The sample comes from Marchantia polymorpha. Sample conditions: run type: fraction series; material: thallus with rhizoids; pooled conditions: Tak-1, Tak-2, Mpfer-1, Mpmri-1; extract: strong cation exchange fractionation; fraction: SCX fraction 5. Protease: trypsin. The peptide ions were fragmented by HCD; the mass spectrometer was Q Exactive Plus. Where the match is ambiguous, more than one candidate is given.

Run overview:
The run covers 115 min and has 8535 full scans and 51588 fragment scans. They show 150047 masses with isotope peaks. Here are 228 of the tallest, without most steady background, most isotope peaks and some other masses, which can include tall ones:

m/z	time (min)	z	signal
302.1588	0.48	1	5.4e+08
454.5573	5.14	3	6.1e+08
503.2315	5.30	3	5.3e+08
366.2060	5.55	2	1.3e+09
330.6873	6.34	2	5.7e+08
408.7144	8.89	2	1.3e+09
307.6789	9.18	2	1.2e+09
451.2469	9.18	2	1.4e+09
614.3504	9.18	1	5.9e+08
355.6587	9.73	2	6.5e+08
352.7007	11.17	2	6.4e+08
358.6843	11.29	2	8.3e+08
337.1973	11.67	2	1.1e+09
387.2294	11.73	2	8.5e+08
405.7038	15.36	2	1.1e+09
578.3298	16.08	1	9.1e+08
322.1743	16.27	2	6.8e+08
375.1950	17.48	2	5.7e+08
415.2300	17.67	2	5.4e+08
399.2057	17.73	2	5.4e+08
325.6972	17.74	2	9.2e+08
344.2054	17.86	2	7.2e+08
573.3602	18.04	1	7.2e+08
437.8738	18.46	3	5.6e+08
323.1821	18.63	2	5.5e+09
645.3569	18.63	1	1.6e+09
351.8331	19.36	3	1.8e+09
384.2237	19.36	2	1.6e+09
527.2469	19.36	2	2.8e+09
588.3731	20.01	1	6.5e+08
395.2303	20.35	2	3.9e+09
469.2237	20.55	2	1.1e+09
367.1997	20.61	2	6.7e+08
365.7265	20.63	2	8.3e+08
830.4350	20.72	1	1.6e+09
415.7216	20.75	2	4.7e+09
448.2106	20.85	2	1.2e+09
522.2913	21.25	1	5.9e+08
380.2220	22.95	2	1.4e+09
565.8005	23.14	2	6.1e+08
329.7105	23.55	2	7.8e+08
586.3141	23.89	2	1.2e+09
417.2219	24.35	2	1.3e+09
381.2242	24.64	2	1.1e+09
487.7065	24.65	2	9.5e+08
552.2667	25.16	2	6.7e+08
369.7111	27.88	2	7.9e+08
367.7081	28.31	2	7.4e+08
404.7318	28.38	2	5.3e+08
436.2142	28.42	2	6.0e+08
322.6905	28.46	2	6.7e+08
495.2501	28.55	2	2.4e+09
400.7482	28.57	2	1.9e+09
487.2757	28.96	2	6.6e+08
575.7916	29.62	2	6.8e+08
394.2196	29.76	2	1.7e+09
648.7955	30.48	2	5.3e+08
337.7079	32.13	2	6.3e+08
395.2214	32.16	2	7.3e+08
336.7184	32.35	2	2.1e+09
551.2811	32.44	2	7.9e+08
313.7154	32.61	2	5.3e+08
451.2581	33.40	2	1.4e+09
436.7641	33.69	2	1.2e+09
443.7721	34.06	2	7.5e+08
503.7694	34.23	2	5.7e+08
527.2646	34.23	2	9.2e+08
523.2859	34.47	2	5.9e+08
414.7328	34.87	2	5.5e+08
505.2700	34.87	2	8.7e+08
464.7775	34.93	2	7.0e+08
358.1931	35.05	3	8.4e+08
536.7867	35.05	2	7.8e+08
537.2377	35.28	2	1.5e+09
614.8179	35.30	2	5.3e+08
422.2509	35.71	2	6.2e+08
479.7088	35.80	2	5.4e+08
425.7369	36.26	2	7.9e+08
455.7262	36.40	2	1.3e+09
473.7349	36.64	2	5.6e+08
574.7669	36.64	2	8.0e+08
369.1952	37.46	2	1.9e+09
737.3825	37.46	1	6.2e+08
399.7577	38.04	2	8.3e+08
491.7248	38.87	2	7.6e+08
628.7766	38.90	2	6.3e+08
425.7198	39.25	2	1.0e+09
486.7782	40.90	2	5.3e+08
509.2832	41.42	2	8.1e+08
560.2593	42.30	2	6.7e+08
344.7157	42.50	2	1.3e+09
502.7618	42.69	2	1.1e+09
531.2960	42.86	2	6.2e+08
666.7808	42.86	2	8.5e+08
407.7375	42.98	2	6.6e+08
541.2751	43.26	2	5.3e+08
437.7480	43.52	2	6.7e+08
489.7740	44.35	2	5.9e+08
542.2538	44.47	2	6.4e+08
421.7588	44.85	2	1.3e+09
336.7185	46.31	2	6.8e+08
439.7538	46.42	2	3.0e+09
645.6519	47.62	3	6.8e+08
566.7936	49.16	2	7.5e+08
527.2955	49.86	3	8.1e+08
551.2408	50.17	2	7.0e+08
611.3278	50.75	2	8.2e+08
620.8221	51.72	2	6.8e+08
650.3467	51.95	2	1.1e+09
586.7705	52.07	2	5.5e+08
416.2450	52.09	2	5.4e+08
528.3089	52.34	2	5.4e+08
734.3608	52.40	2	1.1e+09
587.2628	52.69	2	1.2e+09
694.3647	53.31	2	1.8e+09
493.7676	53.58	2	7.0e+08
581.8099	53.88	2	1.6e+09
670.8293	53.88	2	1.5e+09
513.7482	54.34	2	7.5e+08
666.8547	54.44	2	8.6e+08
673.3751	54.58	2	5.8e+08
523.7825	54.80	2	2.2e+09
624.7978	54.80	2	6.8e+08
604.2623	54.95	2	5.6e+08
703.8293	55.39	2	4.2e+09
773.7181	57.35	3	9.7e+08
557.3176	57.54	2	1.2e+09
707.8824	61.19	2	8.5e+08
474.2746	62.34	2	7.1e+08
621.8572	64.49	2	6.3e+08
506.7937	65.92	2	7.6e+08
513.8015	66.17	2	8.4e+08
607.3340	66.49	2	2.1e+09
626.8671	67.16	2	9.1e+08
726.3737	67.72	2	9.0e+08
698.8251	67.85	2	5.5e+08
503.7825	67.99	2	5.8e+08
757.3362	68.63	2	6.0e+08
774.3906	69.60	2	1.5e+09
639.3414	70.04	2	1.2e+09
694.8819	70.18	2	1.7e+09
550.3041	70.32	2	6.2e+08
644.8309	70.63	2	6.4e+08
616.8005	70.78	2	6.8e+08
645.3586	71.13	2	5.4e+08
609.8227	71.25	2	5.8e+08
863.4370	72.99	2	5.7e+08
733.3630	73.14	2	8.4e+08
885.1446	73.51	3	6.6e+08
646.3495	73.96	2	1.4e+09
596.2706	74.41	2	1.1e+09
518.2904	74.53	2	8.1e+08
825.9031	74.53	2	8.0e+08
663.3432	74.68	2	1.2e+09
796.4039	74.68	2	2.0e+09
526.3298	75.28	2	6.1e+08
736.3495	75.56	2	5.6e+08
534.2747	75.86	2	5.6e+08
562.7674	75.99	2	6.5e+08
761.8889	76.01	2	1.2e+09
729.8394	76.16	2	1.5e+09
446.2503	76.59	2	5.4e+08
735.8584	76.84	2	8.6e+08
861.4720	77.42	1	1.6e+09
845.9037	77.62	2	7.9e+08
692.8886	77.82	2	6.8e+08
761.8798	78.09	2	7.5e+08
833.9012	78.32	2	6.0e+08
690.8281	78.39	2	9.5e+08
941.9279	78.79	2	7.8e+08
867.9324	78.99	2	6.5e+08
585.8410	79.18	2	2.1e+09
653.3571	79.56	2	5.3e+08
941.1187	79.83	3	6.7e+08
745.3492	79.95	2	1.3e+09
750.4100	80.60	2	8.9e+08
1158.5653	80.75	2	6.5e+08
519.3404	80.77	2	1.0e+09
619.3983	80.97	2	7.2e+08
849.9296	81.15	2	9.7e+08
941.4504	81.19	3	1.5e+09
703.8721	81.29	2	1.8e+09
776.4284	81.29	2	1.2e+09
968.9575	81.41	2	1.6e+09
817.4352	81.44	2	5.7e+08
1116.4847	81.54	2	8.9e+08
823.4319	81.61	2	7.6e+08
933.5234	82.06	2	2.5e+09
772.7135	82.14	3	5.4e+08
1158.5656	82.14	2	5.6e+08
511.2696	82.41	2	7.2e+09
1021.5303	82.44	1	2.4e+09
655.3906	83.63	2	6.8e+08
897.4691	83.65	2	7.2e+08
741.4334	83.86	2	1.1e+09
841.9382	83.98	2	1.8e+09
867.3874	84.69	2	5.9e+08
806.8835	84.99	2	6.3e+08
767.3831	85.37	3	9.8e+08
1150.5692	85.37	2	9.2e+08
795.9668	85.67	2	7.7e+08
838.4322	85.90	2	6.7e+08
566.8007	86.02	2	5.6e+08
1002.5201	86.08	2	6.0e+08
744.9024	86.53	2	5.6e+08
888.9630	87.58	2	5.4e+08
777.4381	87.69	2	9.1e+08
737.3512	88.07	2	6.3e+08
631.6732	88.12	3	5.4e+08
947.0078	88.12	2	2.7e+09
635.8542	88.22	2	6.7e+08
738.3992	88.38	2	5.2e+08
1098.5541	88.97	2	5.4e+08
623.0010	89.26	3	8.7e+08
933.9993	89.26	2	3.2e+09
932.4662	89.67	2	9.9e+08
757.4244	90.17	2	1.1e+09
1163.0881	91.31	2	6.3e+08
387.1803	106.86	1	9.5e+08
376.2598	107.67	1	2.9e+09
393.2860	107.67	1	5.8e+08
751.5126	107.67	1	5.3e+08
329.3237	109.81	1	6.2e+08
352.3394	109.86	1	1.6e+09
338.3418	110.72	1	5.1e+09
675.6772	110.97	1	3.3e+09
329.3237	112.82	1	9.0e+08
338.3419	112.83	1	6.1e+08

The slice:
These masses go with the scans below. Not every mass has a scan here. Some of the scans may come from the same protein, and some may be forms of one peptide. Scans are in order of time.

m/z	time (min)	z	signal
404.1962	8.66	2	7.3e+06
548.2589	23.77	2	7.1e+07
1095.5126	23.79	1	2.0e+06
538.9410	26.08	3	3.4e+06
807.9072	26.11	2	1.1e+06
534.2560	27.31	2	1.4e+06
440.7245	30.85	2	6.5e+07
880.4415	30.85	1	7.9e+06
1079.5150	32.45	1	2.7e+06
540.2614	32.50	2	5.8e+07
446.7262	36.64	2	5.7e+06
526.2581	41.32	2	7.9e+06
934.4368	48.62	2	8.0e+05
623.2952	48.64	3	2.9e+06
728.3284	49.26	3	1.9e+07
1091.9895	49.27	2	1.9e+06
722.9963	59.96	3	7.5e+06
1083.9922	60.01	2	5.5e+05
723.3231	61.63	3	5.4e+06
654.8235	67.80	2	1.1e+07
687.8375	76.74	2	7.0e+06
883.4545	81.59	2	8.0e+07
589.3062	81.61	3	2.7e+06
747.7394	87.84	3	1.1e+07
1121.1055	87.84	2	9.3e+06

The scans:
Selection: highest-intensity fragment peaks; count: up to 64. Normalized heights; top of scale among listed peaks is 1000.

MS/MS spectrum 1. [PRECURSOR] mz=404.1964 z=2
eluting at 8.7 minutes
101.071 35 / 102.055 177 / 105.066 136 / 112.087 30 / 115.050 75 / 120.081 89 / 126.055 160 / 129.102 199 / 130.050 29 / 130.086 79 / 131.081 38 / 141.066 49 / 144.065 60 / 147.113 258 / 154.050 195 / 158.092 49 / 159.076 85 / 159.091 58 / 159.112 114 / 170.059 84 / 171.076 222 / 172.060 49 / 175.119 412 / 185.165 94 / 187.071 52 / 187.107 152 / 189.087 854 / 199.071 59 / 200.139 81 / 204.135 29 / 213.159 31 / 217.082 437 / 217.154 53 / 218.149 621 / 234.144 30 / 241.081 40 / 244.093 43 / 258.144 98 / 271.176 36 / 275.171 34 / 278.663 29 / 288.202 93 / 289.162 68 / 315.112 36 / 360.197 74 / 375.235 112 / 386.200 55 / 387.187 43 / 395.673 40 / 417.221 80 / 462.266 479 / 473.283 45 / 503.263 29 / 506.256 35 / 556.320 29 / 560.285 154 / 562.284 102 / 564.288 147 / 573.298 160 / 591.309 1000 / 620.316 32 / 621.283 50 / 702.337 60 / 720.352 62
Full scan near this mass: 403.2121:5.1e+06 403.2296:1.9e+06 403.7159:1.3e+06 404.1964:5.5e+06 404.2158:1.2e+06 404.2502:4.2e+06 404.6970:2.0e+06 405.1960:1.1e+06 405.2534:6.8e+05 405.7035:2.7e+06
Fragment annotation: y1 +R at 175.12; y2 +L at 288.20; y3 +S at 375.24; y4 +S at 462.27; y5 +E at 591.31; y6 +E at 720.35; b2 +SE at 217.08; y1-NH3 at 158.09; y2-NH3 at 271.18; y5-H2O at 573.30; y6-H2O at 702.34; b2-H2O at 199.07; a2 at 189.09; Imm-E at 102.06; Imm-R-NH3 at 112.09
ID: SEESSLR, high
From: ubiquitinyl hydrolase 1 (AXG93_3128s1050, A0A176WDZ8)

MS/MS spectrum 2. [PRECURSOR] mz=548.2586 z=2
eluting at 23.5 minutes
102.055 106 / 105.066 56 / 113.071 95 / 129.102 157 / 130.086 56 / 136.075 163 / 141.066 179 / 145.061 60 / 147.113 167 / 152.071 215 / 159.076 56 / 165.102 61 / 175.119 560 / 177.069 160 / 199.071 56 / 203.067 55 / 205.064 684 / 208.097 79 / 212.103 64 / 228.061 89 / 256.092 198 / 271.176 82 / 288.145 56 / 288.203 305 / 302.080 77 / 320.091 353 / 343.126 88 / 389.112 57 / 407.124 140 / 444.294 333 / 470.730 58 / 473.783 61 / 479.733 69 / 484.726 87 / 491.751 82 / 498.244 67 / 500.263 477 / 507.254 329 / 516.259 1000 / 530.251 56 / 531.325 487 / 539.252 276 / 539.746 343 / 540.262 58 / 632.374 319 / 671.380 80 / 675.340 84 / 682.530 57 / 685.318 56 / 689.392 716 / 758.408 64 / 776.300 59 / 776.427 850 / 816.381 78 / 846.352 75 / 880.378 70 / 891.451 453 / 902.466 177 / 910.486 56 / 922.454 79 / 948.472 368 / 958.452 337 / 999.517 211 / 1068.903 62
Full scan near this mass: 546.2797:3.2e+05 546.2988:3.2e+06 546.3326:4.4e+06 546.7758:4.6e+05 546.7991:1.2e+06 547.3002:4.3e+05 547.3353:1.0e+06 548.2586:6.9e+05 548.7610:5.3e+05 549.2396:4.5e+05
Fragment annotation: y1 +R at 175.12; y2 +L at 288.20; y4 +GV at 444.29; y5 +S at 531.33; y6 +T at 632.37; y7 +G at 689.39; y8 +S at 776.43; y9 +D at 891.45; y10 +G at 948.47; b2 +M[Oxidation]G at 205.06; b3 +D at 320.09; b4 +S at 407.12; y2-NH3 at 271.18; y7-H2O at 671.38; y8-H2O at 758.41; b2-CH4SO at 141.07; b3-CH4SO at 256.09; b3-H2O at 302.08; b4-CH4SO at 343.13; b4-H2O at 389.11; a2 at 177.07; precursor-CH4SO 2+ at 516.26; precursor-H2O 2+ at 539.25; precursor-NH3 2+ at 539.75; int. SG at 145.06; int. GT at 159.08; int. DS at 203.07
ID: M[Oxidation]GDSGTSGVLR, high
From: Uncharacterized protein (AXG93_2139s1310, A0A176WK98)

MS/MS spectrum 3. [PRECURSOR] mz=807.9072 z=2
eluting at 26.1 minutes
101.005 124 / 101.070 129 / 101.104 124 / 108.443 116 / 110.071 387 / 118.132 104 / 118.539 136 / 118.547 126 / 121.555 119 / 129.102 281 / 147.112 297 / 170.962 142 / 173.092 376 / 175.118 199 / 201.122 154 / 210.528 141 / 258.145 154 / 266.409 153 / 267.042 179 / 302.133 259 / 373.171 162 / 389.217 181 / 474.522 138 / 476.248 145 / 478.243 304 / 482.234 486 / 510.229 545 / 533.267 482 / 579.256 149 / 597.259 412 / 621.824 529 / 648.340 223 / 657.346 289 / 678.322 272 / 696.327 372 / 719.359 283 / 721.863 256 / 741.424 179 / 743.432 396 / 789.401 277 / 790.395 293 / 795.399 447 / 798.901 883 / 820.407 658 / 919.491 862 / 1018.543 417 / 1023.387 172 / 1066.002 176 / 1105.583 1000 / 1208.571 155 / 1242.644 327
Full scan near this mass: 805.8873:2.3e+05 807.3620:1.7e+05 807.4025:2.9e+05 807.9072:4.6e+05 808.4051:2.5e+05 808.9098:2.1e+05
Fragment annotation: y1 +K at 147.11; y3 +NQ at 389.22; y4 +S at 476.25; y5 +G at 533.27; y7 +SV at 719.36; y8 +T at 820.41; y9 +V at 919.49; y10 +V at 1018.54; y11 +S at 1105.58; y12 +H at 1242.64; y12 2+ at 621.82; y13 2+ +A at 657.35; y14 2+ +E at 721.86; b2 +TA at 173.09; b3 +E at 302.13; b4 +A at 373.17; b5 +H at 510.23; b6 +S at 597.26; b7 +V at 696.33; b8 +V at 795.40; y1-H2O at 129.10; y2-NH3 at 258.15; y13-H2O 2+ at 648.34; b6-H2O at 579.26; b7-H2O at 678.32; b13-H2O at 1208.57; a5 at 482.23; precursor-H2O 2+ at 798.90; int. VT at 201.12; Imm-Q at 101.07; Imm-H at 110.07
ID: TAEAHSVVTSVGSNQK, high
From: ubiquitinyl hydrolase 1 (AXG93_3128s1050, A0A176WDZ8)

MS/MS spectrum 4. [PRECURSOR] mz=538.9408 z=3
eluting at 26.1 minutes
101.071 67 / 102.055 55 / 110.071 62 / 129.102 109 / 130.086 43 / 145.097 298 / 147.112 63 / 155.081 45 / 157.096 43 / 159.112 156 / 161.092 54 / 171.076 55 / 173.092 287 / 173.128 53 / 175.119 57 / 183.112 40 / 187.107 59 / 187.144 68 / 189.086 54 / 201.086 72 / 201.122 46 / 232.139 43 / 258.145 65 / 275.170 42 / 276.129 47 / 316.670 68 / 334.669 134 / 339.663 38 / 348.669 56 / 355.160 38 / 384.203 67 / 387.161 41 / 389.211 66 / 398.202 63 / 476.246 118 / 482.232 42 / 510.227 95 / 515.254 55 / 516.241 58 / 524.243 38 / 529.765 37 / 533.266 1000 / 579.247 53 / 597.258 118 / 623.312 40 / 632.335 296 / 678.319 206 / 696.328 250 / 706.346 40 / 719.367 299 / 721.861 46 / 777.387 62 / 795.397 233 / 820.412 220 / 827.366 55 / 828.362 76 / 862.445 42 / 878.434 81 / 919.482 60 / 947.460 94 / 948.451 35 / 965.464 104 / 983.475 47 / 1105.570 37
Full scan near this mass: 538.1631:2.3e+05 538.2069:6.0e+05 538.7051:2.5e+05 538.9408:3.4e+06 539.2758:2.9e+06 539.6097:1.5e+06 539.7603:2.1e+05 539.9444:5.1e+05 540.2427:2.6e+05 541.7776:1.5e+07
The same neutral mass as scan 3, in a different charge state and at about the same time. Recurring here: that scan's y1, y3, y4, y5, y7, y8, y9 and y14 2+.
Fragment annotation: y1 +K at 147.11; y2 +Q at 275.17; y3 +N at 389.21; y4 +S at 476.25; y5 +G at 533.27; y6 +V at 632.34; y6 2+ at 316.67; y7 +S at 719.37; y8 +T at 820.41; y9 +V at 919.48; y14 2+ at 721.86; b2 +TA at 173.09; b5 +EAH at 510.23; b6 +S at 597.26; b7 +V at 696.33; b7 2+ at 348.67; b8 +V at 795.40; b8 2+ at 398.20; b10 +TS at 983.48; y1-H2O at 129.10; y1-NH3 at 130.09; y2-NH3 at 258.15; y5-H2O at 515.25; y5-NH3 at 516.24; b2-H2O at 155.08; b4-H2O at 355.16; b6-H2O at 579.25; b7-H2O at 678.32; b7-H2O 2+ at 339.66; b8-H2O at 777.39; b9-H2O at 878.43; b10-H2O at 965.46; a2 at 145.10; a5 at 482.23; int. VG at 157.10; int. SV-CO at 159.11; int. TS-CO at 161.09; int. TS-H2O at 171.08; int. VT-CO at 173.13; int. VT-H2O at 183.11; int. SV at 187.11; int. TS at 189.09; int. AE at 201.09; int. VT at 201.12; int. GSNQ at 387.16; Imm-Q at 101.07; Imm-E at 102.06; Imm-H at 110.07
ID: TAEAHSVVTSVGSNQK, high
From: ubiquitinyl hydrolase 1 (AXG93_3128s1050, A0A176WDZ8)

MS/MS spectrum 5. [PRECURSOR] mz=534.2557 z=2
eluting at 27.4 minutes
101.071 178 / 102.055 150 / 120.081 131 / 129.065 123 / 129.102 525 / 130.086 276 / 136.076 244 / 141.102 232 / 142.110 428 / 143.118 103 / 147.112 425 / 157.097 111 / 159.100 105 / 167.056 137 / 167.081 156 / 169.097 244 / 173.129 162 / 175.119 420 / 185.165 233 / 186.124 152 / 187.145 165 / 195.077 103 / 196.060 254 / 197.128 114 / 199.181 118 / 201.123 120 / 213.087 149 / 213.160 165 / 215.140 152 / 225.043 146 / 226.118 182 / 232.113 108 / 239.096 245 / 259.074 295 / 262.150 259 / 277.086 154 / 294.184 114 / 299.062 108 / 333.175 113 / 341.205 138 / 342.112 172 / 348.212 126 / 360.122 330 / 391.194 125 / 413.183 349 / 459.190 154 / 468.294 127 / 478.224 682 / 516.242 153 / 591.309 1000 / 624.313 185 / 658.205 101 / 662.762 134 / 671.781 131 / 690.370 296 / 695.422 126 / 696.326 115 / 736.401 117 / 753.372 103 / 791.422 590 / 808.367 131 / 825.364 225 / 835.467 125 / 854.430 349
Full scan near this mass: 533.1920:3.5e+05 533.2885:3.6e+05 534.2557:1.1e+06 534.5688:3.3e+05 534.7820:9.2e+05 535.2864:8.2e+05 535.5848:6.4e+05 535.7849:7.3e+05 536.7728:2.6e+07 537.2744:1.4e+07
Fragment annotation: y1 +R at 175.12; y2 +S at 262.15; y3 +E at 391.19; y4 +S at 478.22; y5 +L at 591.31; y6 +V at 690.37; y7 +T at 791.42; b2 +EM[Oxidation] at 277.09; b2-CH4SO at 213.09; b2-H2O at 259.07; b3-H2O at 360.12; b4-H2O at 459.19; a1 at 102.06
ID: EM[Oxidation]TVLSESR, high
From: ubiquitinyl hydrolase 1 (AXG93_3128s1050, A0A176WDZ8)

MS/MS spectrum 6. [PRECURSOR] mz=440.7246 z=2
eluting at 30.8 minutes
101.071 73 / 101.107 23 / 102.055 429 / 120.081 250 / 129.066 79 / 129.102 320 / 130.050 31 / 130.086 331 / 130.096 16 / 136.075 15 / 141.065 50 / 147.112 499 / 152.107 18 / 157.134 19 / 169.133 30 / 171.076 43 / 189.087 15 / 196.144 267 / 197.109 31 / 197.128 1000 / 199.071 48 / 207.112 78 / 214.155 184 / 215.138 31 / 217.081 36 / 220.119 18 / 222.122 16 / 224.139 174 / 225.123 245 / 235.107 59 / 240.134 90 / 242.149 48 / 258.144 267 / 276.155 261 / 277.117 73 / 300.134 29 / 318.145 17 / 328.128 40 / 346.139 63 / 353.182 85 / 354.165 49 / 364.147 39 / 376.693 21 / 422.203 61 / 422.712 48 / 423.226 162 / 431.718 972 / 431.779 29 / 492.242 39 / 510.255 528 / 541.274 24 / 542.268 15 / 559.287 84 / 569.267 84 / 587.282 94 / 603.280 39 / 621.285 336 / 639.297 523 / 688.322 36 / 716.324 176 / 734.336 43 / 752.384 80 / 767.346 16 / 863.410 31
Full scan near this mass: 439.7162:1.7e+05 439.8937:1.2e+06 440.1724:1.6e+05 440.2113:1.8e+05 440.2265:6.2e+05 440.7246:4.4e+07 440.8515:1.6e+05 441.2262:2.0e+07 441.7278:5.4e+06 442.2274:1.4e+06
Fragment annotation: y1 +K at 147.11; y2 +E at 276.16; y3 +F at 423.23; y4 +S at 510.26; y5 +E at 639.30; y6 +L at 752.38; y6 2+ at 376.69; b2 +QL at 242.15; b6 at 734.34; y1-H2O at 129.10; y1-NH3 at 130.09; y2-H2O at 258.14; y4-H2O at 492.24; y5-H2O at 621.29; b2-H2O at 224.14; b2-NH3 at 225.12; b3-H2O at 353.18; b3-NH3 at 354.17; b5-H2O at 587.28; b6-H2O at 716.32; a1 at 101.07; a2 at 214.16; precursor-H2O 2+ at 431.72; int. ES-CO at 189.09; int. ES-H2O at 199.07; int. SF-CO at 207.11; int. ES at 217.08; int. SF at 235.11; int. FE at 277.12; int. ESF-H2O at 346.14; int. ESF at 364.15; Imm-K at 101.11; Imm-E at 102.06; Imm-F at 120.08
ID: QLESFEK, high
From: Uncharacterized protein (AXG93_2139s1310, A0A176WK98)

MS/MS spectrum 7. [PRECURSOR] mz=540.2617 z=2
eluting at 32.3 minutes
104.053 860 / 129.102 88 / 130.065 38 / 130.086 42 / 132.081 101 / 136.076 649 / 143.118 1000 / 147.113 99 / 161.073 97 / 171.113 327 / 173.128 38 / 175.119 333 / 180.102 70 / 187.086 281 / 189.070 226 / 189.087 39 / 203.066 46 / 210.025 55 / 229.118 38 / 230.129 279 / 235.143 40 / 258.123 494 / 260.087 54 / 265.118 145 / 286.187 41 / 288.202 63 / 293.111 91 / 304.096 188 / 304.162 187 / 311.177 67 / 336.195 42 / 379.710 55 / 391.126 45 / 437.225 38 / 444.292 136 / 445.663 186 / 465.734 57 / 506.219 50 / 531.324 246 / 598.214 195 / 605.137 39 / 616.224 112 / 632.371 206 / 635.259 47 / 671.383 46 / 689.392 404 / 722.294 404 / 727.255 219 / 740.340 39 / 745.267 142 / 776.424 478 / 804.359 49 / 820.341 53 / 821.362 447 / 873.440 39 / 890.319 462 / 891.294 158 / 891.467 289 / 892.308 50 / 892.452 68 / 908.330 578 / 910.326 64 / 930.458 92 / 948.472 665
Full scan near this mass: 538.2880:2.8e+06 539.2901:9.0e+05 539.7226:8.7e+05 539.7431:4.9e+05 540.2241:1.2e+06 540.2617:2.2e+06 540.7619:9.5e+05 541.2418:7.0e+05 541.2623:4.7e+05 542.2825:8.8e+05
Compared with scan 2, this peptide measures about 15.99 Da lighter. Shared peaks include that scan's y1, y2, y4, y5, y6, y7, y8 and y10. Shifted by that mass: that scan's b2 to 189.07, b3 to 304.10, b4 to 391.13.
Fragment annotation: y1 +R at 175.12; y2 +L at 288.20; y4 +GV at 444.29; y5 +S at 531.32; y6 +T at 632.37; y7 +G at 689.39; y8 +S at 776.42; y10 +GD at 948.47; b2 +MG at 189.07; b3 +D at 304.10; b4 +S at 391.13; y7-H2O at 671.38; y7-H2O 2+ at 336.20; y8-H2O 2+ at 379.71; y9-H2O at 873.44; y9-H2O 2+ at 437.23; y10-H2O at 930.46; y10-H2O 2+ at 465.73; a2 at 161.07; int. GDS at 260.09; Imm-M at 104.05
ID: MGDSGTSGVLR, high
From: Uncharacterized protein (AXG93_2139s1310, A0A176WK98)

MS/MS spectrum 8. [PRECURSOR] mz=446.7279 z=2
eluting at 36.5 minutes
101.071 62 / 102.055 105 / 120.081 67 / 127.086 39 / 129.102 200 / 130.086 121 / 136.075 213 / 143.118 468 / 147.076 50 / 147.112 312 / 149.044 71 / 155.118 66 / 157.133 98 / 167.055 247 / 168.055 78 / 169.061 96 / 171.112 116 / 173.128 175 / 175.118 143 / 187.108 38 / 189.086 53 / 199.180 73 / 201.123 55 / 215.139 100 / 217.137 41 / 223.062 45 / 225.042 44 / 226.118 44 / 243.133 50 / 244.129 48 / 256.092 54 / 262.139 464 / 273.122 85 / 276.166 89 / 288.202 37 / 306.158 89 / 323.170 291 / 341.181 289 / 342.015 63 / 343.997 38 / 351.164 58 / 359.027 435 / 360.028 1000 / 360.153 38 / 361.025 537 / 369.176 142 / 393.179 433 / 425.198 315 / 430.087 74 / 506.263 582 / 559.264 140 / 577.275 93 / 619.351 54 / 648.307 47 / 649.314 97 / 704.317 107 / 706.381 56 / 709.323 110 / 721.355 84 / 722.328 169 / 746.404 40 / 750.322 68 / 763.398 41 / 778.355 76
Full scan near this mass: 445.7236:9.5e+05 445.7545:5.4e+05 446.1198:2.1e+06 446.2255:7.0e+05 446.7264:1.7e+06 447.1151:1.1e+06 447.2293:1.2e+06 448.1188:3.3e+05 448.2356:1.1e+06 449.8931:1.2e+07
Fragment annotation: y1 +K at 147.11; y2 +D at 262.14; y3 +M at 393.18; y4 +L at 506.26; y5 +I at 619.35; y6 +S at 706.38; y7 +G at 763.40; y1-H2O at 129.10; y1-NH3 at 130.09; y2-H2O at 244.13; b2-H2O at 169.06; b3-H2O at 256.09; b4-H2O at 369.18; a1 at 102.06
ID: EGSILMDK, high
From: ubiquitinyl hydrolase 1 (AXG93_3128s1050, A0A176WDZ8)

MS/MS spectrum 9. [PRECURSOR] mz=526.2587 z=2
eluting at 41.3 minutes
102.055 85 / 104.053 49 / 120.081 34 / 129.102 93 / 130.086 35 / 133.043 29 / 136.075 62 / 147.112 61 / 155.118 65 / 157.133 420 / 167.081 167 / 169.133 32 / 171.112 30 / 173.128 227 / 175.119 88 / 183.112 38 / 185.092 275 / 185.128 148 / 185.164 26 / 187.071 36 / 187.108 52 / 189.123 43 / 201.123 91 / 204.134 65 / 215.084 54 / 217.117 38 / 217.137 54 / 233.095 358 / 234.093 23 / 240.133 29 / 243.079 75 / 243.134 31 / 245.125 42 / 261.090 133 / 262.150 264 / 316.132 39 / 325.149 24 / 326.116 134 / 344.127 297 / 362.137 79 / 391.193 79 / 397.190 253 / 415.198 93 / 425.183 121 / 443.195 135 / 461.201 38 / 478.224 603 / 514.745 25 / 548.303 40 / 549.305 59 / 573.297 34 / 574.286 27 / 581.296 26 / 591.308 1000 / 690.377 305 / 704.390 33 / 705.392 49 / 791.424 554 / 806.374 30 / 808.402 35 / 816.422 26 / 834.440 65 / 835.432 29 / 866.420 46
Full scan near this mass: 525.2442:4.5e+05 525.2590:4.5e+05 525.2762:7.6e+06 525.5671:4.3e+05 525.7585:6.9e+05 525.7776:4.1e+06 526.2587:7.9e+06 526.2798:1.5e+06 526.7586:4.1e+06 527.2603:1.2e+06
Compared with scan 5, the neutral mass is about 15.99 Da lighter. Recurring here: that scan's y1, y2, y3, y4, y5, y6 and y7. Shifted by that mass: scan 5's b2 to 261.09.
Fragment annotation: y1 +R at 175.12; y2 +S at 262.15; y3 +E at 391.19; y4 +S at 478.22; y5 +L at 591.31; y6 +V at 690.38; y7 +T at 791.42; b2 +EM at 261.09; b3 +T at 362.14; b4 +V at 461.20; b5 +L at 574.29; y2-NH3 at 245.13; y5-H2O at 573.30; b2-H2O at 243.08; b3-H2O at 344.13; b4-H2O at 443.20; a1 at 102.06; a2 at 233.10; int. TV-CO at 173.13; int. TV-H2O at 183.11; int. TV at 201.12; Imm-M at 104.05
ID: EMTVLSESR, high
From: ubiquitinyl hydrolase 1 (AXG93_3128s1050, A0A176WDZ8)

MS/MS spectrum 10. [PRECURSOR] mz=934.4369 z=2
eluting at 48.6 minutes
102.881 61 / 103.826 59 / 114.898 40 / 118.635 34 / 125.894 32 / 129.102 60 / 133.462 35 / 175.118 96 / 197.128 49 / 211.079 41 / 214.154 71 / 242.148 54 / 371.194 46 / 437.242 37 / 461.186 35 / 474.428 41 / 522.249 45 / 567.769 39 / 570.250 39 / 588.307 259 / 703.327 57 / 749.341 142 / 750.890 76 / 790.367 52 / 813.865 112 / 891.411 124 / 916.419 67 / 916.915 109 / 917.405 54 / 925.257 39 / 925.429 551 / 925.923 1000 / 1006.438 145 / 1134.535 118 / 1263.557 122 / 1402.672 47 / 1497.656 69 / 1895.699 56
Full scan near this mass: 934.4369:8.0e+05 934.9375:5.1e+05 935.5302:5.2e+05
Against scan 6, the neutral mass is about 987.42 Da heavier. The peaks in common include that scan's b2. Moved by the same mass: that scan's y1 to 1134.54 (y10 here), y2 to 1263.56 (y11 here), y4 to 1497.66 (y13 here).
Fragment annotation: y1 +R at 175.12; y5 at 588.31; y6 +N[Deamidated] at 703.33; y7 +S at 790.37; y8 +T at 891.41; y9 +D at 1006.44; y10 +K at 1134.54; y10 2+ at 567.77; y11 +E at 1263.56; y13 +SF at 1497.66; y13 2+ at 749.34; y14 2+ +E at 813.87; b2 +QL at 242.15; b3 +E at 371.19; a2 at 214.15; precursor-H2O 2+ at 925.43; precursor-NH3 2+ at 925.92
ID: QLESFEKDTSN[Deamidated]GENIR, high
From: Uncharacterized protein (AXG93_2139s1310, A0A176WK98)

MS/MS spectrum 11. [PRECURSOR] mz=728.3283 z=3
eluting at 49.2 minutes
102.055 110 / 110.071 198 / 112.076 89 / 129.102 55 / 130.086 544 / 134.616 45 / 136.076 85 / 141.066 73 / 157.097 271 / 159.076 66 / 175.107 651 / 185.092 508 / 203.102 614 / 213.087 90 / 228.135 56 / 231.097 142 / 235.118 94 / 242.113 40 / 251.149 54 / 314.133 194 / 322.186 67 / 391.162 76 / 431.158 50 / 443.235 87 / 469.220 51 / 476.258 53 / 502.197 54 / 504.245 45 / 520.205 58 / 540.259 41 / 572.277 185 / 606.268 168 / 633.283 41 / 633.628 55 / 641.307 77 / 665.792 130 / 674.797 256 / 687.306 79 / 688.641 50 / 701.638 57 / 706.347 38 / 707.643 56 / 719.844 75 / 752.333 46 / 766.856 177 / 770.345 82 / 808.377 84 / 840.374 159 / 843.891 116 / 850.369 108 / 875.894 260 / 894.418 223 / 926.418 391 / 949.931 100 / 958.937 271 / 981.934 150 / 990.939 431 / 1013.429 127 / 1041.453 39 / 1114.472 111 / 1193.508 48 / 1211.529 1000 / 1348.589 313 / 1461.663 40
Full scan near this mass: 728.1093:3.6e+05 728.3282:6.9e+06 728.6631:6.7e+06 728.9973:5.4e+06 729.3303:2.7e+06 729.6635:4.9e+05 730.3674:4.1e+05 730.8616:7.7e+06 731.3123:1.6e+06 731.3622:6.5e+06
Fragment annotation: y4 at 443.24; y5 +E at 572.28; y6 +D at 687.31; y7 +Y at 850.37; y8 +Y at 1013.43; y9 +T at 1114.47; y10 +P at 1211.53; y10 2+ at 606.27; y11 +H at 1348.59; y11 2+ at 674.80; y12 +I at 1461.66; y13 2+ +A at 766.86; y14 2+ +M[Oxidation] at 840.37; y15 2+ +A at 875.89; y16 2+ +T at 926.42; y17 2+ +E at 990.94; y18 2+ +T at 1041.45; b2 +TT at 203.10; y10-H2O at 1193.51; y11-H2O 2+ at 665.79; y14-CH4SO 2+ at 808.38; y15-CH4SO 2+ at 843.89; y16-CH4SO 2+ at 894.42; y17-CH4SO 2+ at 958.94; y17-H2O 2+ at 981.93; b2-H2O at 185.09; b3-H2O at 314.13; a2 at 175.11; int. TE-H2O at 213.09; int. TE at 231.10; int. HP at 235.12; int. IH at 251.15; int. AIH at 322.19; int. TAM[Oxidation]A at 391.16; int. M[Oxidation]AIH at 469.22; Imm-E at 102.06; Imm-H at 110.07; Imm-Y at 136.08
ID: TTETAM[Oxidation]AIHPTYYDENGPR, high
From: Uncharacterized protein (AXG93_2139s1310, A0A176WK98)

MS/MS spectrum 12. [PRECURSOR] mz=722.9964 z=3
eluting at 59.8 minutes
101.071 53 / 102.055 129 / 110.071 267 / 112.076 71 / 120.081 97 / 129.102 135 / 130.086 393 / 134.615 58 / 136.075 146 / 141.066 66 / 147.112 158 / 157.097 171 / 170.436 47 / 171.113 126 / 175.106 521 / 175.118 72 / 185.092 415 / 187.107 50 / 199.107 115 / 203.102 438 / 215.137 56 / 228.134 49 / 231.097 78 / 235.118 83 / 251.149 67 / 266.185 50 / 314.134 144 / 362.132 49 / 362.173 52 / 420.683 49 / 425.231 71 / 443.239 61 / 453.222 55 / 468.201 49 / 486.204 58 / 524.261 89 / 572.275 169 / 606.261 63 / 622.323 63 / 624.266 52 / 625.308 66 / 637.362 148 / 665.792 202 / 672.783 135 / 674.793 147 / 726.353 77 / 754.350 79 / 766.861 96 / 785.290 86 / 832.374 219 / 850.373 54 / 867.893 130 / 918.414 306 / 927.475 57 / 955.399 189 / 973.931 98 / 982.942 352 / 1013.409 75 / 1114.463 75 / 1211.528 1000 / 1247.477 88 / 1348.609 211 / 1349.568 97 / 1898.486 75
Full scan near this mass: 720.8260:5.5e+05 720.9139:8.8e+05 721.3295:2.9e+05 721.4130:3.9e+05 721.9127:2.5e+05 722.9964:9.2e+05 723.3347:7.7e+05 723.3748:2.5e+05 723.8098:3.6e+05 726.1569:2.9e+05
Compared with scan 11, the neutral mass is about 16.00 Da lighter. Shared peaks include scan 11's y7, y8, y9, y10, y10 2+, y11, y11 2+ and y13 2+. Shifted by that mass, divided by the ion's charge: that scan's y14 2+ to 832.37, y15 2+ to 867.89, y16 2+ to 918.41, y17 2+ to 982.94.
Fragment annotation: y1 +R at 175.12; y4 +NGP at 443.24; y5 +E at 572.28; y7 +YD at 850.37; y8 +Y at 1013.41; y9 +T at 1114.46; y10 +P at 1211.53; y10 2+ at 606.26; y11 +H at 1348.61; y11 2+ at 674.79; y13 2+ +AI at 766.86; y14 2+ +M at 832.37; y15 2+ +A at 867.89; y16 2+ +T at 918.41; y17 2+ +E at 982.94; b2 +TT at 203.10; y11-H2O 2+ at 665.79; y17-H2O 2+ at 973.93; b2-H2O at 185.09; b3-H2O at 314.13; a2 at 175.11; int. PT-CO at 171.11; int. PT at 199.11; int. TE at 231.10; int. HP at 235.12; int. IH at 251.15; int. MAIH at 453.22; Imm-E at 102.06; Imm-H at 110.07; Imm-Y at 136.08
ID: TTETAMAIHPTYYDENGPR, high
From: Uncharacterized protein (AXG93_2139s1310, A0A176WK98)

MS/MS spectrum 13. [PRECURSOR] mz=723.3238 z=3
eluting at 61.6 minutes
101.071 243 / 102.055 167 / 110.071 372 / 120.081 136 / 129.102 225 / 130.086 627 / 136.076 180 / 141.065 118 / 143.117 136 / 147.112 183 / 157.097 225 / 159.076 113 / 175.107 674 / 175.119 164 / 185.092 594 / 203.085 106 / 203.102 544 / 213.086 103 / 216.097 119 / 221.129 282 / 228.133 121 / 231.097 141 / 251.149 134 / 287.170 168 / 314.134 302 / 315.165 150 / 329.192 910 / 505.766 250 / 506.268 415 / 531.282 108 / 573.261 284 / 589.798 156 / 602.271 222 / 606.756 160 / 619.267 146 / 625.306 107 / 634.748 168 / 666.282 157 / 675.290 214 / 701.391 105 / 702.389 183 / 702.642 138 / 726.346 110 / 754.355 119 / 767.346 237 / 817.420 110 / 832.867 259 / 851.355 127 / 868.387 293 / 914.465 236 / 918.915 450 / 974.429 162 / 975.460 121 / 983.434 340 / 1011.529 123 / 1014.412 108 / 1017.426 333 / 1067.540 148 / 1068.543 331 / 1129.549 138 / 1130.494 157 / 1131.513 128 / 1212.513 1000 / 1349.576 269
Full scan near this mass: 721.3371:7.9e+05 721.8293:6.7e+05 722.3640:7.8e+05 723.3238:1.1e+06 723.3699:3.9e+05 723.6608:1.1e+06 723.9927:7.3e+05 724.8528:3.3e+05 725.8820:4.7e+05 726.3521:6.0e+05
Against scan 12, the neutral mass is about 0.98 Da heavier. Shared peaks include that scan's b2 and y1. Moved by the same mass, divided by the ion's charge: scan 12's y5 to 573.26, y7 to 851.36, y8 to 1014.41, y10 to 1212.51, y10 2+ to 606.76.
Fragment annotation: y1 +R at 175.12; y3 +GP at 329.19; y5 +EN[Deamidated] at 573.26; y7 +YD at 851.36; y8 +Y at 1014.41; y10 +PT at 1212.51; y10 2+ at 606.76; y11 +H at 1349.58; y11 2+ at 675.29; y13 2+ +AI at 767.35; y14 2+ +M at 832.87; y15 2+ +A at 868.39; y16 2+ +T at 918.92; y17 2+ +E at 983.43; b2 +TT at 203.10; y11-H2O 2+ at 666.28; y17-H2O 2+ at 974.43; b2-H2O at 185.09; b3-H2O at 314.13; a2 at 175.11; int. AM at 203.09; int. TE-H2O at 213.09; int. TE at 231.10; int. IH at 251.15; Imm-E at 102.06; Imm-H at 110.07; Imm-Y at 136.08
ID: TTETAMAIHPTYYDEN[Deamidated]GPR, high
From: Uncharacterized protein (AXG93_2139s1310, A0A176WK98)

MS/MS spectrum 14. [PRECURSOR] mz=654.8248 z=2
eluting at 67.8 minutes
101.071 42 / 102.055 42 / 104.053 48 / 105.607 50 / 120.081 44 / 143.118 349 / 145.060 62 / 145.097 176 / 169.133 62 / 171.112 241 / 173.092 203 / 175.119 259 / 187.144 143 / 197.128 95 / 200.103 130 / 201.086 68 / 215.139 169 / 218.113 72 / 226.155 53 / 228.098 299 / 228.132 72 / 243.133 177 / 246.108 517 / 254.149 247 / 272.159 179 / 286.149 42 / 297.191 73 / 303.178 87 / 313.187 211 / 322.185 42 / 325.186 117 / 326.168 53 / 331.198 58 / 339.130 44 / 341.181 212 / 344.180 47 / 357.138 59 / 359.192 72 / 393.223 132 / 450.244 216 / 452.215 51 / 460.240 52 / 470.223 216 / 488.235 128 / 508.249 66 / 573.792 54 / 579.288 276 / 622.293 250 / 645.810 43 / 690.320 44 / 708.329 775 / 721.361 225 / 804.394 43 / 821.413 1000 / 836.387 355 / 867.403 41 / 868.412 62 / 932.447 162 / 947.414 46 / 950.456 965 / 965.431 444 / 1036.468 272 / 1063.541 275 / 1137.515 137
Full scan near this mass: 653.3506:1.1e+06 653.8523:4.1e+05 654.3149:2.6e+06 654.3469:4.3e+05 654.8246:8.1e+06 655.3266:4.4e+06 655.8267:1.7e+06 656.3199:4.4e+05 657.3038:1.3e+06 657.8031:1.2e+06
Fragment annotation: y1 +R at 175.12; y2 +Q at 303.18; y3 +F at 450.24; y4 +E at 579.29; y5 +E at 708.33; y6 +I at 821.41; y7 +E at 950.46; y8 +L at 1063.54; b2 +SG at 145.06; b3 +T at 246.11; b4 +L at 359.19; b5 +E at 488.24; y2-NH3 at 286.15; y5-H2O at 690.32; y6-NH3 at 804.39; y7-H2O at 932.45; y9-H2O 2+ at 573.79; b3-H2O at 228.10; b4-H2O at 341.18; b5-H2O at 470.22; a3 at 218.11; a4 at 331.20; a5 at 460.24; int. TL-CO at 187.14; int. TL-H2O at 197.13; int. TL at 215.14; int. LE at 243.13; int. GTL-H2O at 254.15; int. GTL at 272.16; int. TLE-H2O at 326.17; int. TLE at 344.18; Imm-Q at 101.07; Imm-E at 102.06; Imm-F at 120.08
ID: SGTLEIEEFQR, high
From: NADH:ubiquinone reductase (non-electrogenic) (AXG93_4003s1190, A0A176W900)

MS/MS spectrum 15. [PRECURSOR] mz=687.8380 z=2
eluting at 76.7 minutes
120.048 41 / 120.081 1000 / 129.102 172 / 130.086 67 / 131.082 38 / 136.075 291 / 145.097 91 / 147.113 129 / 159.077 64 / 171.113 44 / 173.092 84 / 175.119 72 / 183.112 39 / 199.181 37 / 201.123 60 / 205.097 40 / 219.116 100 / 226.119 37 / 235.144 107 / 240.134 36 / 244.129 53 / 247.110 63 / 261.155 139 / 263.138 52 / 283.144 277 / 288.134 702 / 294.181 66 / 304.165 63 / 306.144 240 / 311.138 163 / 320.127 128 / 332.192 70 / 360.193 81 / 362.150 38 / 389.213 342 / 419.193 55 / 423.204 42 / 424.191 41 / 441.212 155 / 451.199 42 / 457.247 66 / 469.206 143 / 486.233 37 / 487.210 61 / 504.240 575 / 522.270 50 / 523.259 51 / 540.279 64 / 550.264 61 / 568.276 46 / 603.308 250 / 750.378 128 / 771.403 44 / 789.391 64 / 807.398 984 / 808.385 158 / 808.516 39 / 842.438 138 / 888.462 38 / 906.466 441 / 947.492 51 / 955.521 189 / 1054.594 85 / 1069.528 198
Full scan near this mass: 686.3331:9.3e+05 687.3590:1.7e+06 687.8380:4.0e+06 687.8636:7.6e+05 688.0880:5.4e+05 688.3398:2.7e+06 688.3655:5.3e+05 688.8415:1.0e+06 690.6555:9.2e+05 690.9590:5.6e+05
Fragment annotation: y1 +K at 147.11; y2 +N at 261.16; y3 +A at 332.19; y4 +G at 389.21; y5 +D at 504.24; y6 +V at 603.31; y7 +F at 750.38; y8 +G at 807.40; y9 +V at 906.47; y10 +Y at 1069.53; b2 +GT at 159.08; b3 +F at 306.14; b4 +Y at 469.21; b5 +V at 568.28; y1-H2O at 129.10; y1-NH3 at 130.09; y2-NH3 at 244.13; y5-H2O at 486.23; y5-NH3 at 487.21; y8-H2O at 789.39; y9-H2O at 888.46; b3-H2O at 288.13; b4-H2O at 451.20; b5-H2O at 550.26; a2 at 131.08; a4 at 441.21; a5 at 540.28; int. GF at 205.10; int. YV-CO at 235.14; int. YV at 263.14; int. FY-CO at 283.14; int. VGF at 304.17; int. FY at 311.14; Imm-F at 120.08; Imm-Y at 136.08
ID: GTFYVGFVDGANK, high
From: Cupin type-1 domain-containing protein (AXG93_1054s1610, A0A176WNE0)
Apparently also in the isolation window: TAM[Oxidation]VLANSLYFK, charge 2, m/z 687.36; its peaks: b2 at 173.09; y2 at 294.18; b3 at 320.13; b4 at 419.19; y3 at 457.25; y6 at 771.40; y7 at 842.44; y8 at 955.52; y9 at 1054.59

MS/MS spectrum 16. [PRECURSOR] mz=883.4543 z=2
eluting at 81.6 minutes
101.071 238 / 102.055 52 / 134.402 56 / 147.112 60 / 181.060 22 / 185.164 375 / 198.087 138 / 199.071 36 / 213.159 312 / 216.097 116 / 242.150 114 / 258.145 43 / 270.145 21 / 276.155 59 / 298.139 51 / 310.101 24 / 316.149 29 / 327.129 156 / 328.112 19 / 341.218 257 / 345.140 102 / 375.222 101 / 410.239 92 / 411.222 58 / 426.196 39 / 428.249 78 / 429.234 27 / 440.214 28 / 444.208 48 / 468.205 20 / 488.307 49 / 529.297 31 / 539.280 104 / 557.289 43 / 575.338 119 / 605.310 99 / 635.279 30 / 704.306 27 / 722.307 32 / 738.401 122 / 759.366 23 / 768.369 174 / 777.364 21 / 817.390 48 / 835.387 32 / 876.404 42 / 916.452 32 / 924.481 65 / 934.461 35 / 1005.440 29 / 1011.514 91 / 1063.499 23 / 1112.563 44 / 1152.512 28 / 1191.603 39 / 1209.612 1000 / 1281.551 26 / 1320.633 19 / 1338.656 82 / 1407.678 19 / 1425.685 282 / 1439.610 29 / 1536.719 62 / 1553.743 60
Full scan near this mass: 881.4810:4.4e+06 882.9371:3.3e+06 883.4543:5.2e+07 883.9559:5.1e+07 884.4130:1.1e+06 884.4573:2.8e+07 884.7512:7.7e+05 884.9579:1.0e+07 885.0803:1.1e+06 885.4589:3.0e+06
Fragment annotation: y1 +K at 147.11; y2 +E at 276.16; y3 +V at 375.22; y4 +I at 488.31; y5 +S at 575.34; y6 +Y at 738.40; y7 +W at 924.48; y8 +S at 1011.51; y9 +T at 1112.56; y10 +P at 1209.61; y10 2+ at 605.31; y11 +E at 1338.66; y12 +S at 1425.69; y13 +Q at 1553.74; b2 +VI at 213.16; b3 +Q at 341.22; b4 +S at 428.25; b5 +E at 557.29; y2-H2O at 258.15; y10-H2O at 1191.60; y11-H2O at 1320.63; y12-H2O at 1407.68; y13-NH3 at 1536.72; y13-H2O 2+ at 768.37; b4-H2O at 410.24; b4-NH3 at 411.22; b5-H2O at 539.28; a2 at 185.16; a5 at 529.30; int. QS-H2O at 198.09; int. QS at 216.10; int. IQ at 242.15; int. QSE-H2O at 327.13; int. QSE at 345.14; int. SIVE at 429.23; int. PTSWY at 635.28; Imm-Q at 101.07; Imm-E at 102.06
ID: VIQSEPTSWYSIVEK, high
From: Uncharacterized protein (AXG93_2139s1310, A0A176WK98)
Apparently also in the isolation window: LVISAEFEGASEENAAK, charge 2, m/z 882.93; its peaks: y9 at 876.40; y10 at 1005.44; y11 at 1152.51; y12 at 1281.55

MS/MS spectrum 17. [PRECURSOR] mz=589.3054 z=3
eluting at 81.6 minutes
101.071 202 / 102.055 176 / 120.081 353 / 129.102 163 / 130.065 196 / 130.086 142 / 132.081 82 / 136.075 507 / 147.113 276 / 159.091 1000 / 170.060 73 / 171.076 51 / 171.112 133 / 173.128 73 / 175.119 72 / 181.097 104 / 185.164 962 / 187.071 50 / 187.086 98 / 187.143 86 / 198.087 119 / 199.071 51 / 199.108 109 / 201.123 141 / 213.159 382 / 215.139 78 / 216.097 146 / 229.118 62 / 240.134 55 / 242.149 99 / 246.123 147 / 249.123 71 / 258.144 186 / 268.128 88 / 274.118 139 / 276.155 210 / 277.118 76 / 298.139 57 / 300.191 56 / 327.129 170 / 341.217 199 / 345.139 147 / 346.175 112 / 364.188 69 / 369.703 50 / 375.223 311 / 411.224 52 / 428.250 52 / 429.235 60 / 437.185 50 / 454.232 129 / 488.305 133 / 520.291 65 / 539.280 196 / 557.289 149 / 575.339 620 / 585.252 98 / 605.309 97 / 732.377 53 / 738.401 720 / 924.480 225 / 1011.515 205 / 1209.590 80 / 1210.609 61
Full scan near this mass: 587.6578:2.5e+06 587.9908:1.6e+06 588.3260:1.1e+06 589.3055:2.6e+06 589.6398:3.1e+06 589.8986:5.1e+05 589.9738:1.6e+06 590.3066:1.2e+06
The same neutral mass as scan 16, in a different charge state and at about the same time. The peaks in common include that scan's y2, y3, y4, y5, y6, y7, y8 and y10 2+.
Fragment annotation: y1 +K at 147.11; y2 +E at 276.16; y3 +V at 375.22; y4 +I at 488.31; y5 +S at 575.34; y6 +Y at 738.40; y6 2+ at 369.70; y7 +W at 924.48; y8 +S at 1011.52; y10 2+ +PT at 605.31; b2 +VI at 213.16; b3 +Q at 341.22; b4 +S at 428.25; b5 +E at 557.29; y1-H2O at 129.10; y1-NH3 at 130.09; y2-H2O at 258.14; y7-NH3 2+ at 454.23; b4-NH3 at 411.22; b5-H2O at 539.28; a2 at 185.16; int. PT-CO at 171.11; int. SI-CO at 173.13; int. PT-H2O at 181.10; int. QS-H2O at 198.09; int. PT at 199.11; int. SI at 201.12; int. QS at 216.10; int. VE at 229.12; int. IQ at 242.15; int. SW-CO at 246.12; int. SW at 274.12; int. SIV at 300.19; int. QSE-H2O at 327.13; int. QSE at 345.14; int. YSI-H2O at 346.18; int. YSI at 364.19; int. SIVE at 429.24; Imm-Q at 101.07; Imm-E at 102.06; Imm-Y at 136.08; Imm-W at 159.09
ID: VIQSEPTSWYSIVEK, high
From: Uncharacterized protein (AXG93_2139s1310, A0A176WK98)

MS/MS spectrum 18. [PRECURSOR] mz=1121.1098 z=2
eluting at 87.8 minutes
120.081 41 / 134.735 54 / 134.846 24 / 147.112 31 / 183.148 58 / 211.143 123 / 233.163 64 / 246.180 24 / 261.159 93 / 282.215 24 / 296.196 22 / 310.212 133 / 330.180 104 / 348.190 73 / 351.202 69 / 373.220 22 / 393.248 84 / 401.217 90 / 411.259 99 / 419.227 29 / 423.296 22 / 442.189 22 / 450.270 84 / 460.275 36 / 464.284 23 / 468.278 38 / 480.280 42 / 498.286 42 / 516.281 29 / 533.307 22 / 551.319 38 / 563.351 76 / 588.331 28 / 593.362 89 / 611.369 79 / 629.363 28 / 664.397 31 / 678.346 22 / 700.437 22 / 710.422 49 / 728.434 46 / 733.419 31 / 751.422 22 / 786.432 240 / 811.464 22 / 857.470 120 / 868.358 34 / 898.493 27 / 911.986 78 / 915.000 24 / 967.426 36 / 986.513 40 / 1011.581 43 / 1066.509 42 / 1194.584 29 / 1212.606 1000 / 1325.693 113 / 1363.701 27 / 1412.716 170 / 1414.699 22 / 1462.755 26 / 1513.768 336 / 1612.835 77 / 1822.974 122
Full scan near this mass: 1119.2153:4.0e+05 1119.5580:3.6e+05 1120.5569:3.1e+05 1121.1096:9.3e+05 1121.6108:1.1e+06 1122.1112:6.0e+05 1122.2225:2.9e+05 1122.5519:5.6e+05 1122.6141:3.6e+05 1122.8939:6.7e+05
Fragment annotation: y1 +K at 147.11; y2 +V at 246.18; y4 +DV at 460.28; y6 +GA at 588.33; y8 +PT at 786.43; y9 +A at 857.47; y10 +E at 986.51; y12 +PE at 1212.61; y13 +L at 1325.69; y14 +S at 1412.72; y15 +T at 1513.77; y16 +V at 1612.84; y18 +PL at 1822.97; y18 2+ at 911.99; b2 +LF at 261.16; b3 +S at 348.19; b4 +A at 419.23; b5 +P at 516.28; b6 +L at 629.36; b7 +V at 728.43; y12-H2O at 1194.58; b3-H2O at 330.18; b4-H2O at 401.22; b7-H2O at 710.42; b8-H2O at 811.46; b9-H2O at 898.49; b10-H2O at 1011.58; a2 at 233.16; a7 at 700.44; int. PL-CO at 183.15; int. PL at 211.14; int. PLV at 310.21; int. PLVT at 411.26; int. PTGAD at 442.19; int. PLVTS at 498.29; Imm-F at 120.08
ID: LFSAPLVTSLPEEAPTGADVVK, high
From: ubiquitinyl hydrolase 1 (AXG93_3128s1050, A0A176WDZ8)

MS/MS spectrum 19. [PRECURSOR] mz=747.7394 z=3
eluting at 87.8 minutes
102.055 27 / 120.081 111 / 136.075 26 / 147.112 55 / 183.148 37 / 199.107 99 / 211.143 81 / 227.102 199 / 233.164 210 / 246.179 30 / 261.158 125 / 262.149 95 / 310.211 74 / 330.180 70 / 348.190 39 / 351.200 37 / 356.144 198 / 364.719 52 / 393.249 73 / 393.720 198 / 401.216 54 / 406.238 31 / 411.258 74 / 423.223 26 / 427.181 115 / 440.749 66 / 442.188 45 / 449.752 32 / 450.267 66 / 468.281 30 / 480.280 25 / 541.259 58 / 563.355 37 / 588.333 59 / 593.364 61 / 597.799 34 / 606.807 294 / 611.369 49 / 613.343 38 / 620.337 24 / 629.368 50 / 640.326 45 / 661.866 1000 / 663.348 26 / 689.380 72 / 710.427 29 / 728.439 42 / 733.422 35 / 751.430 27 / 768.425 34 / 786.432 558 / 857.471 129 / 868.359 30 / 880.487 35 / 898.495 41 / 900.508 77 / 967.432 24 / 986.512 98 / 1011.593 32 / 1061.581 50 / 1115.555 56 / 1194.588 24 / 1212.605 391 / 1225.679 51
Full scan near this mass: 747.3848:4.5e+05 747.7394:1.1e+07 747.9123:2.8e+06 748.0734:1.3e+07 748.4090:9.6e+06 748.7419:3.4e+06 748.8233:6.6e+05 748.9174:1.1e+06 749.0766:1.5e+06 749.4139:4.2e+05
Same neutral mass as scan 18, in a different charge state and at about the same time. Recurring here: that scan's b6, y1, y2, y6, y8, y9, y10 and y12.
Fragment annotation: y1 +K at 147.11; y2 +V at 246.18; y6 at 588.33; y7 +T at 689.38; y8 +P at 786.43; y8 2+ at 393.72; y9 +A at 857.47; y10 +E at 986.51; y11 +E at 1115.56; y12 +P at 1212.61; y12 2+ at 606.81; y13 2+ +L at 663.35; b2 +LF at 261.16; b3 +S at 348.19; b6 +APL at 629.37; y8-H2O at 768.43; y12-H2O at 1194.59; y12-H2O 2+ at 597.80; b3-H2O at 330.18; b4-H2O at 401.22; b7-H2O at 710.43; b9-H2O at 898.50; b10-H2O at 1011.59; a2 at 233.16; int. PL-CO at 183.15; int. PT at 199.11; int. PL at 211.14; int. PE at 227.10; int. PLV at 310.21; int. PEE at 356.14; int. PLVT at 411.26; int. PEEA at 427.18; int. PTGADV at 541.26; Imm-E at 102.06; Imm-F at 120.08
ID: LFSAPLVTSLPEEAPTGADVVK, high
From: ubiquitinyl hydrolase 1 (AXG93_3128s1050, A0A176WDZ8)

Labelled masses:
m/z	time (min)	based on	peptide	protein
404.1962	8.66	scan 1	SEESSLR	ubiquitinyl hydrolase 1 (A0A176WDZ8)
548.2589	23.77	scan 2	M[Oxidation]GDSGTSGVLR	Uncharacterized protein (A0A176WK98)
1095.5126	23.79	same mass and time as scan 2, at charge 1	M[Oxidation]GDSGTSGVLR	Uncharacterized protein (A0A176WK98)
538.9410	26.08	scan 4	TAEAHSVVTSVGSNQK	ubiquitinyl hydrolase 1 (A0A176WDZ8)
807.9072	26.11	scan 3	TAEAHSVVTSVGSNQK	ubiquitinyl hydrolase 1 (A0A176WDZ8)
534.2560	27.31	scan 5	EM[Oxidation]TVLSESR	ubiquitinyl hydrolase 1 (A0A176WDZ8)
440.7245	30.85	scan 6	QLESFEK	Uncharacterized protein (A0A176WK98)
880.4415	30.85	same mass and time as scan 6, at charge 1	QLESFEK	Uncharacterized protein (A0A176WK98)
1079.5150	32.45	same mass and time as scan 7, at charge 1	MGDSGTSGVLR	Uncharacterized protein (A0A176WK98)
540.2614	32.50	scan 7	MGDSGTSGVLR	Uncharacterized protein (A0A176WK98)
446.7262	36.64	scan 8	EGSILMDK	ubiquitinyl hydrolase 1 (A0A176WDZ8)
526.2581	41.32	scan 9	EMTVLSESR	ubiquitinyl hydrolase 1 (A0A176WDZ8)
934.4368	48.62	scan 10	QLESFEKDTSN[Deamidated]GENIR	Uncharacterized protein (A0A176WK98)
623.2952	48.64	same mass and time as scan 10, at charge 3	QLESFEKDTSN[Deamidated]GENIR	Uncharacterized protein (A0A176WK98)
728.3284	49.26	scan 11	TTETAM[Oxidation]AIHPTYYDENGPR	Uncharacterized protein (A0A176WK98)
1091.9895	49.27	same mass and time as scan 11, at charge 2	TTETAM[Oxidation]AIHPTYYDENGPR	Uncharacterized protein (A0A176WK98)
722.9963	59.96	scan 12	TTETAMAIHPTYYDENGPR	Uncharacterized protein (A0A176WK98)
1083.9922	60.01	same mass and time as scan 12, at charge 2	TTETAMAIHPTYYDENGPR	Uncharacterized protein (A0A176WK98)
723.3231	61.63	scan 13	TTETAMAIHPTYYDEN[Deamidated]GPR	Uncharacterized protein (A0A176WK98)
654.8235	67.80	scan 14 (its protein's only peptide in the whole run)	SGTLEIEEFQR	NADH:ubiquinone reductase (non-electrogenic) (A0A176W900) (rests on one peptide)
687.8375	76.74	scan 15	GTFYVGFVDGANK	Cupin type-1 domain-containing protein (A0A176WNE0)
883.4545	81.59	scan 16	VIQSEPTSWYSIVEK	Uncharacterized protein (A0A176WK98)
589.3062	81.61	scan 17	VIQSEPTSWYSIVEK	Uncharacterized protein (A0A176WK98)
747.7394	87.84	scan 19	LFSAPLVTSLPEEAPTGADVVK	ubiquitinyl hydrolase 1 (A0A176WDZ8)
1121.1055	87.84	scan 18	LFSAPLVTSLPEEAPTGADVVK	ubiquitinyl hydrolase 1 (A0A176WDZ8)

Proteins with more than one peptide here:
- Scans 1, 3, 4, 5, 8, 9, 18 and 19: 5 peptides of ubiquitinyl hydrolase 1 (AXG93_3128s1050, A0A176WDZ8). These scans cover residues 281-289, 638-659, 751-758 and 967-989 of its 1009 residues.
- Scans 2, 6, 7, 10, 11, 12, 13, 16 and 17: 5 peptides of Uncharacterized protein (AXG93_2139s1310, A0A176WK98). These scans cover residues 9-23, 45-55, 85-103 and 110-125 of its 159 residues.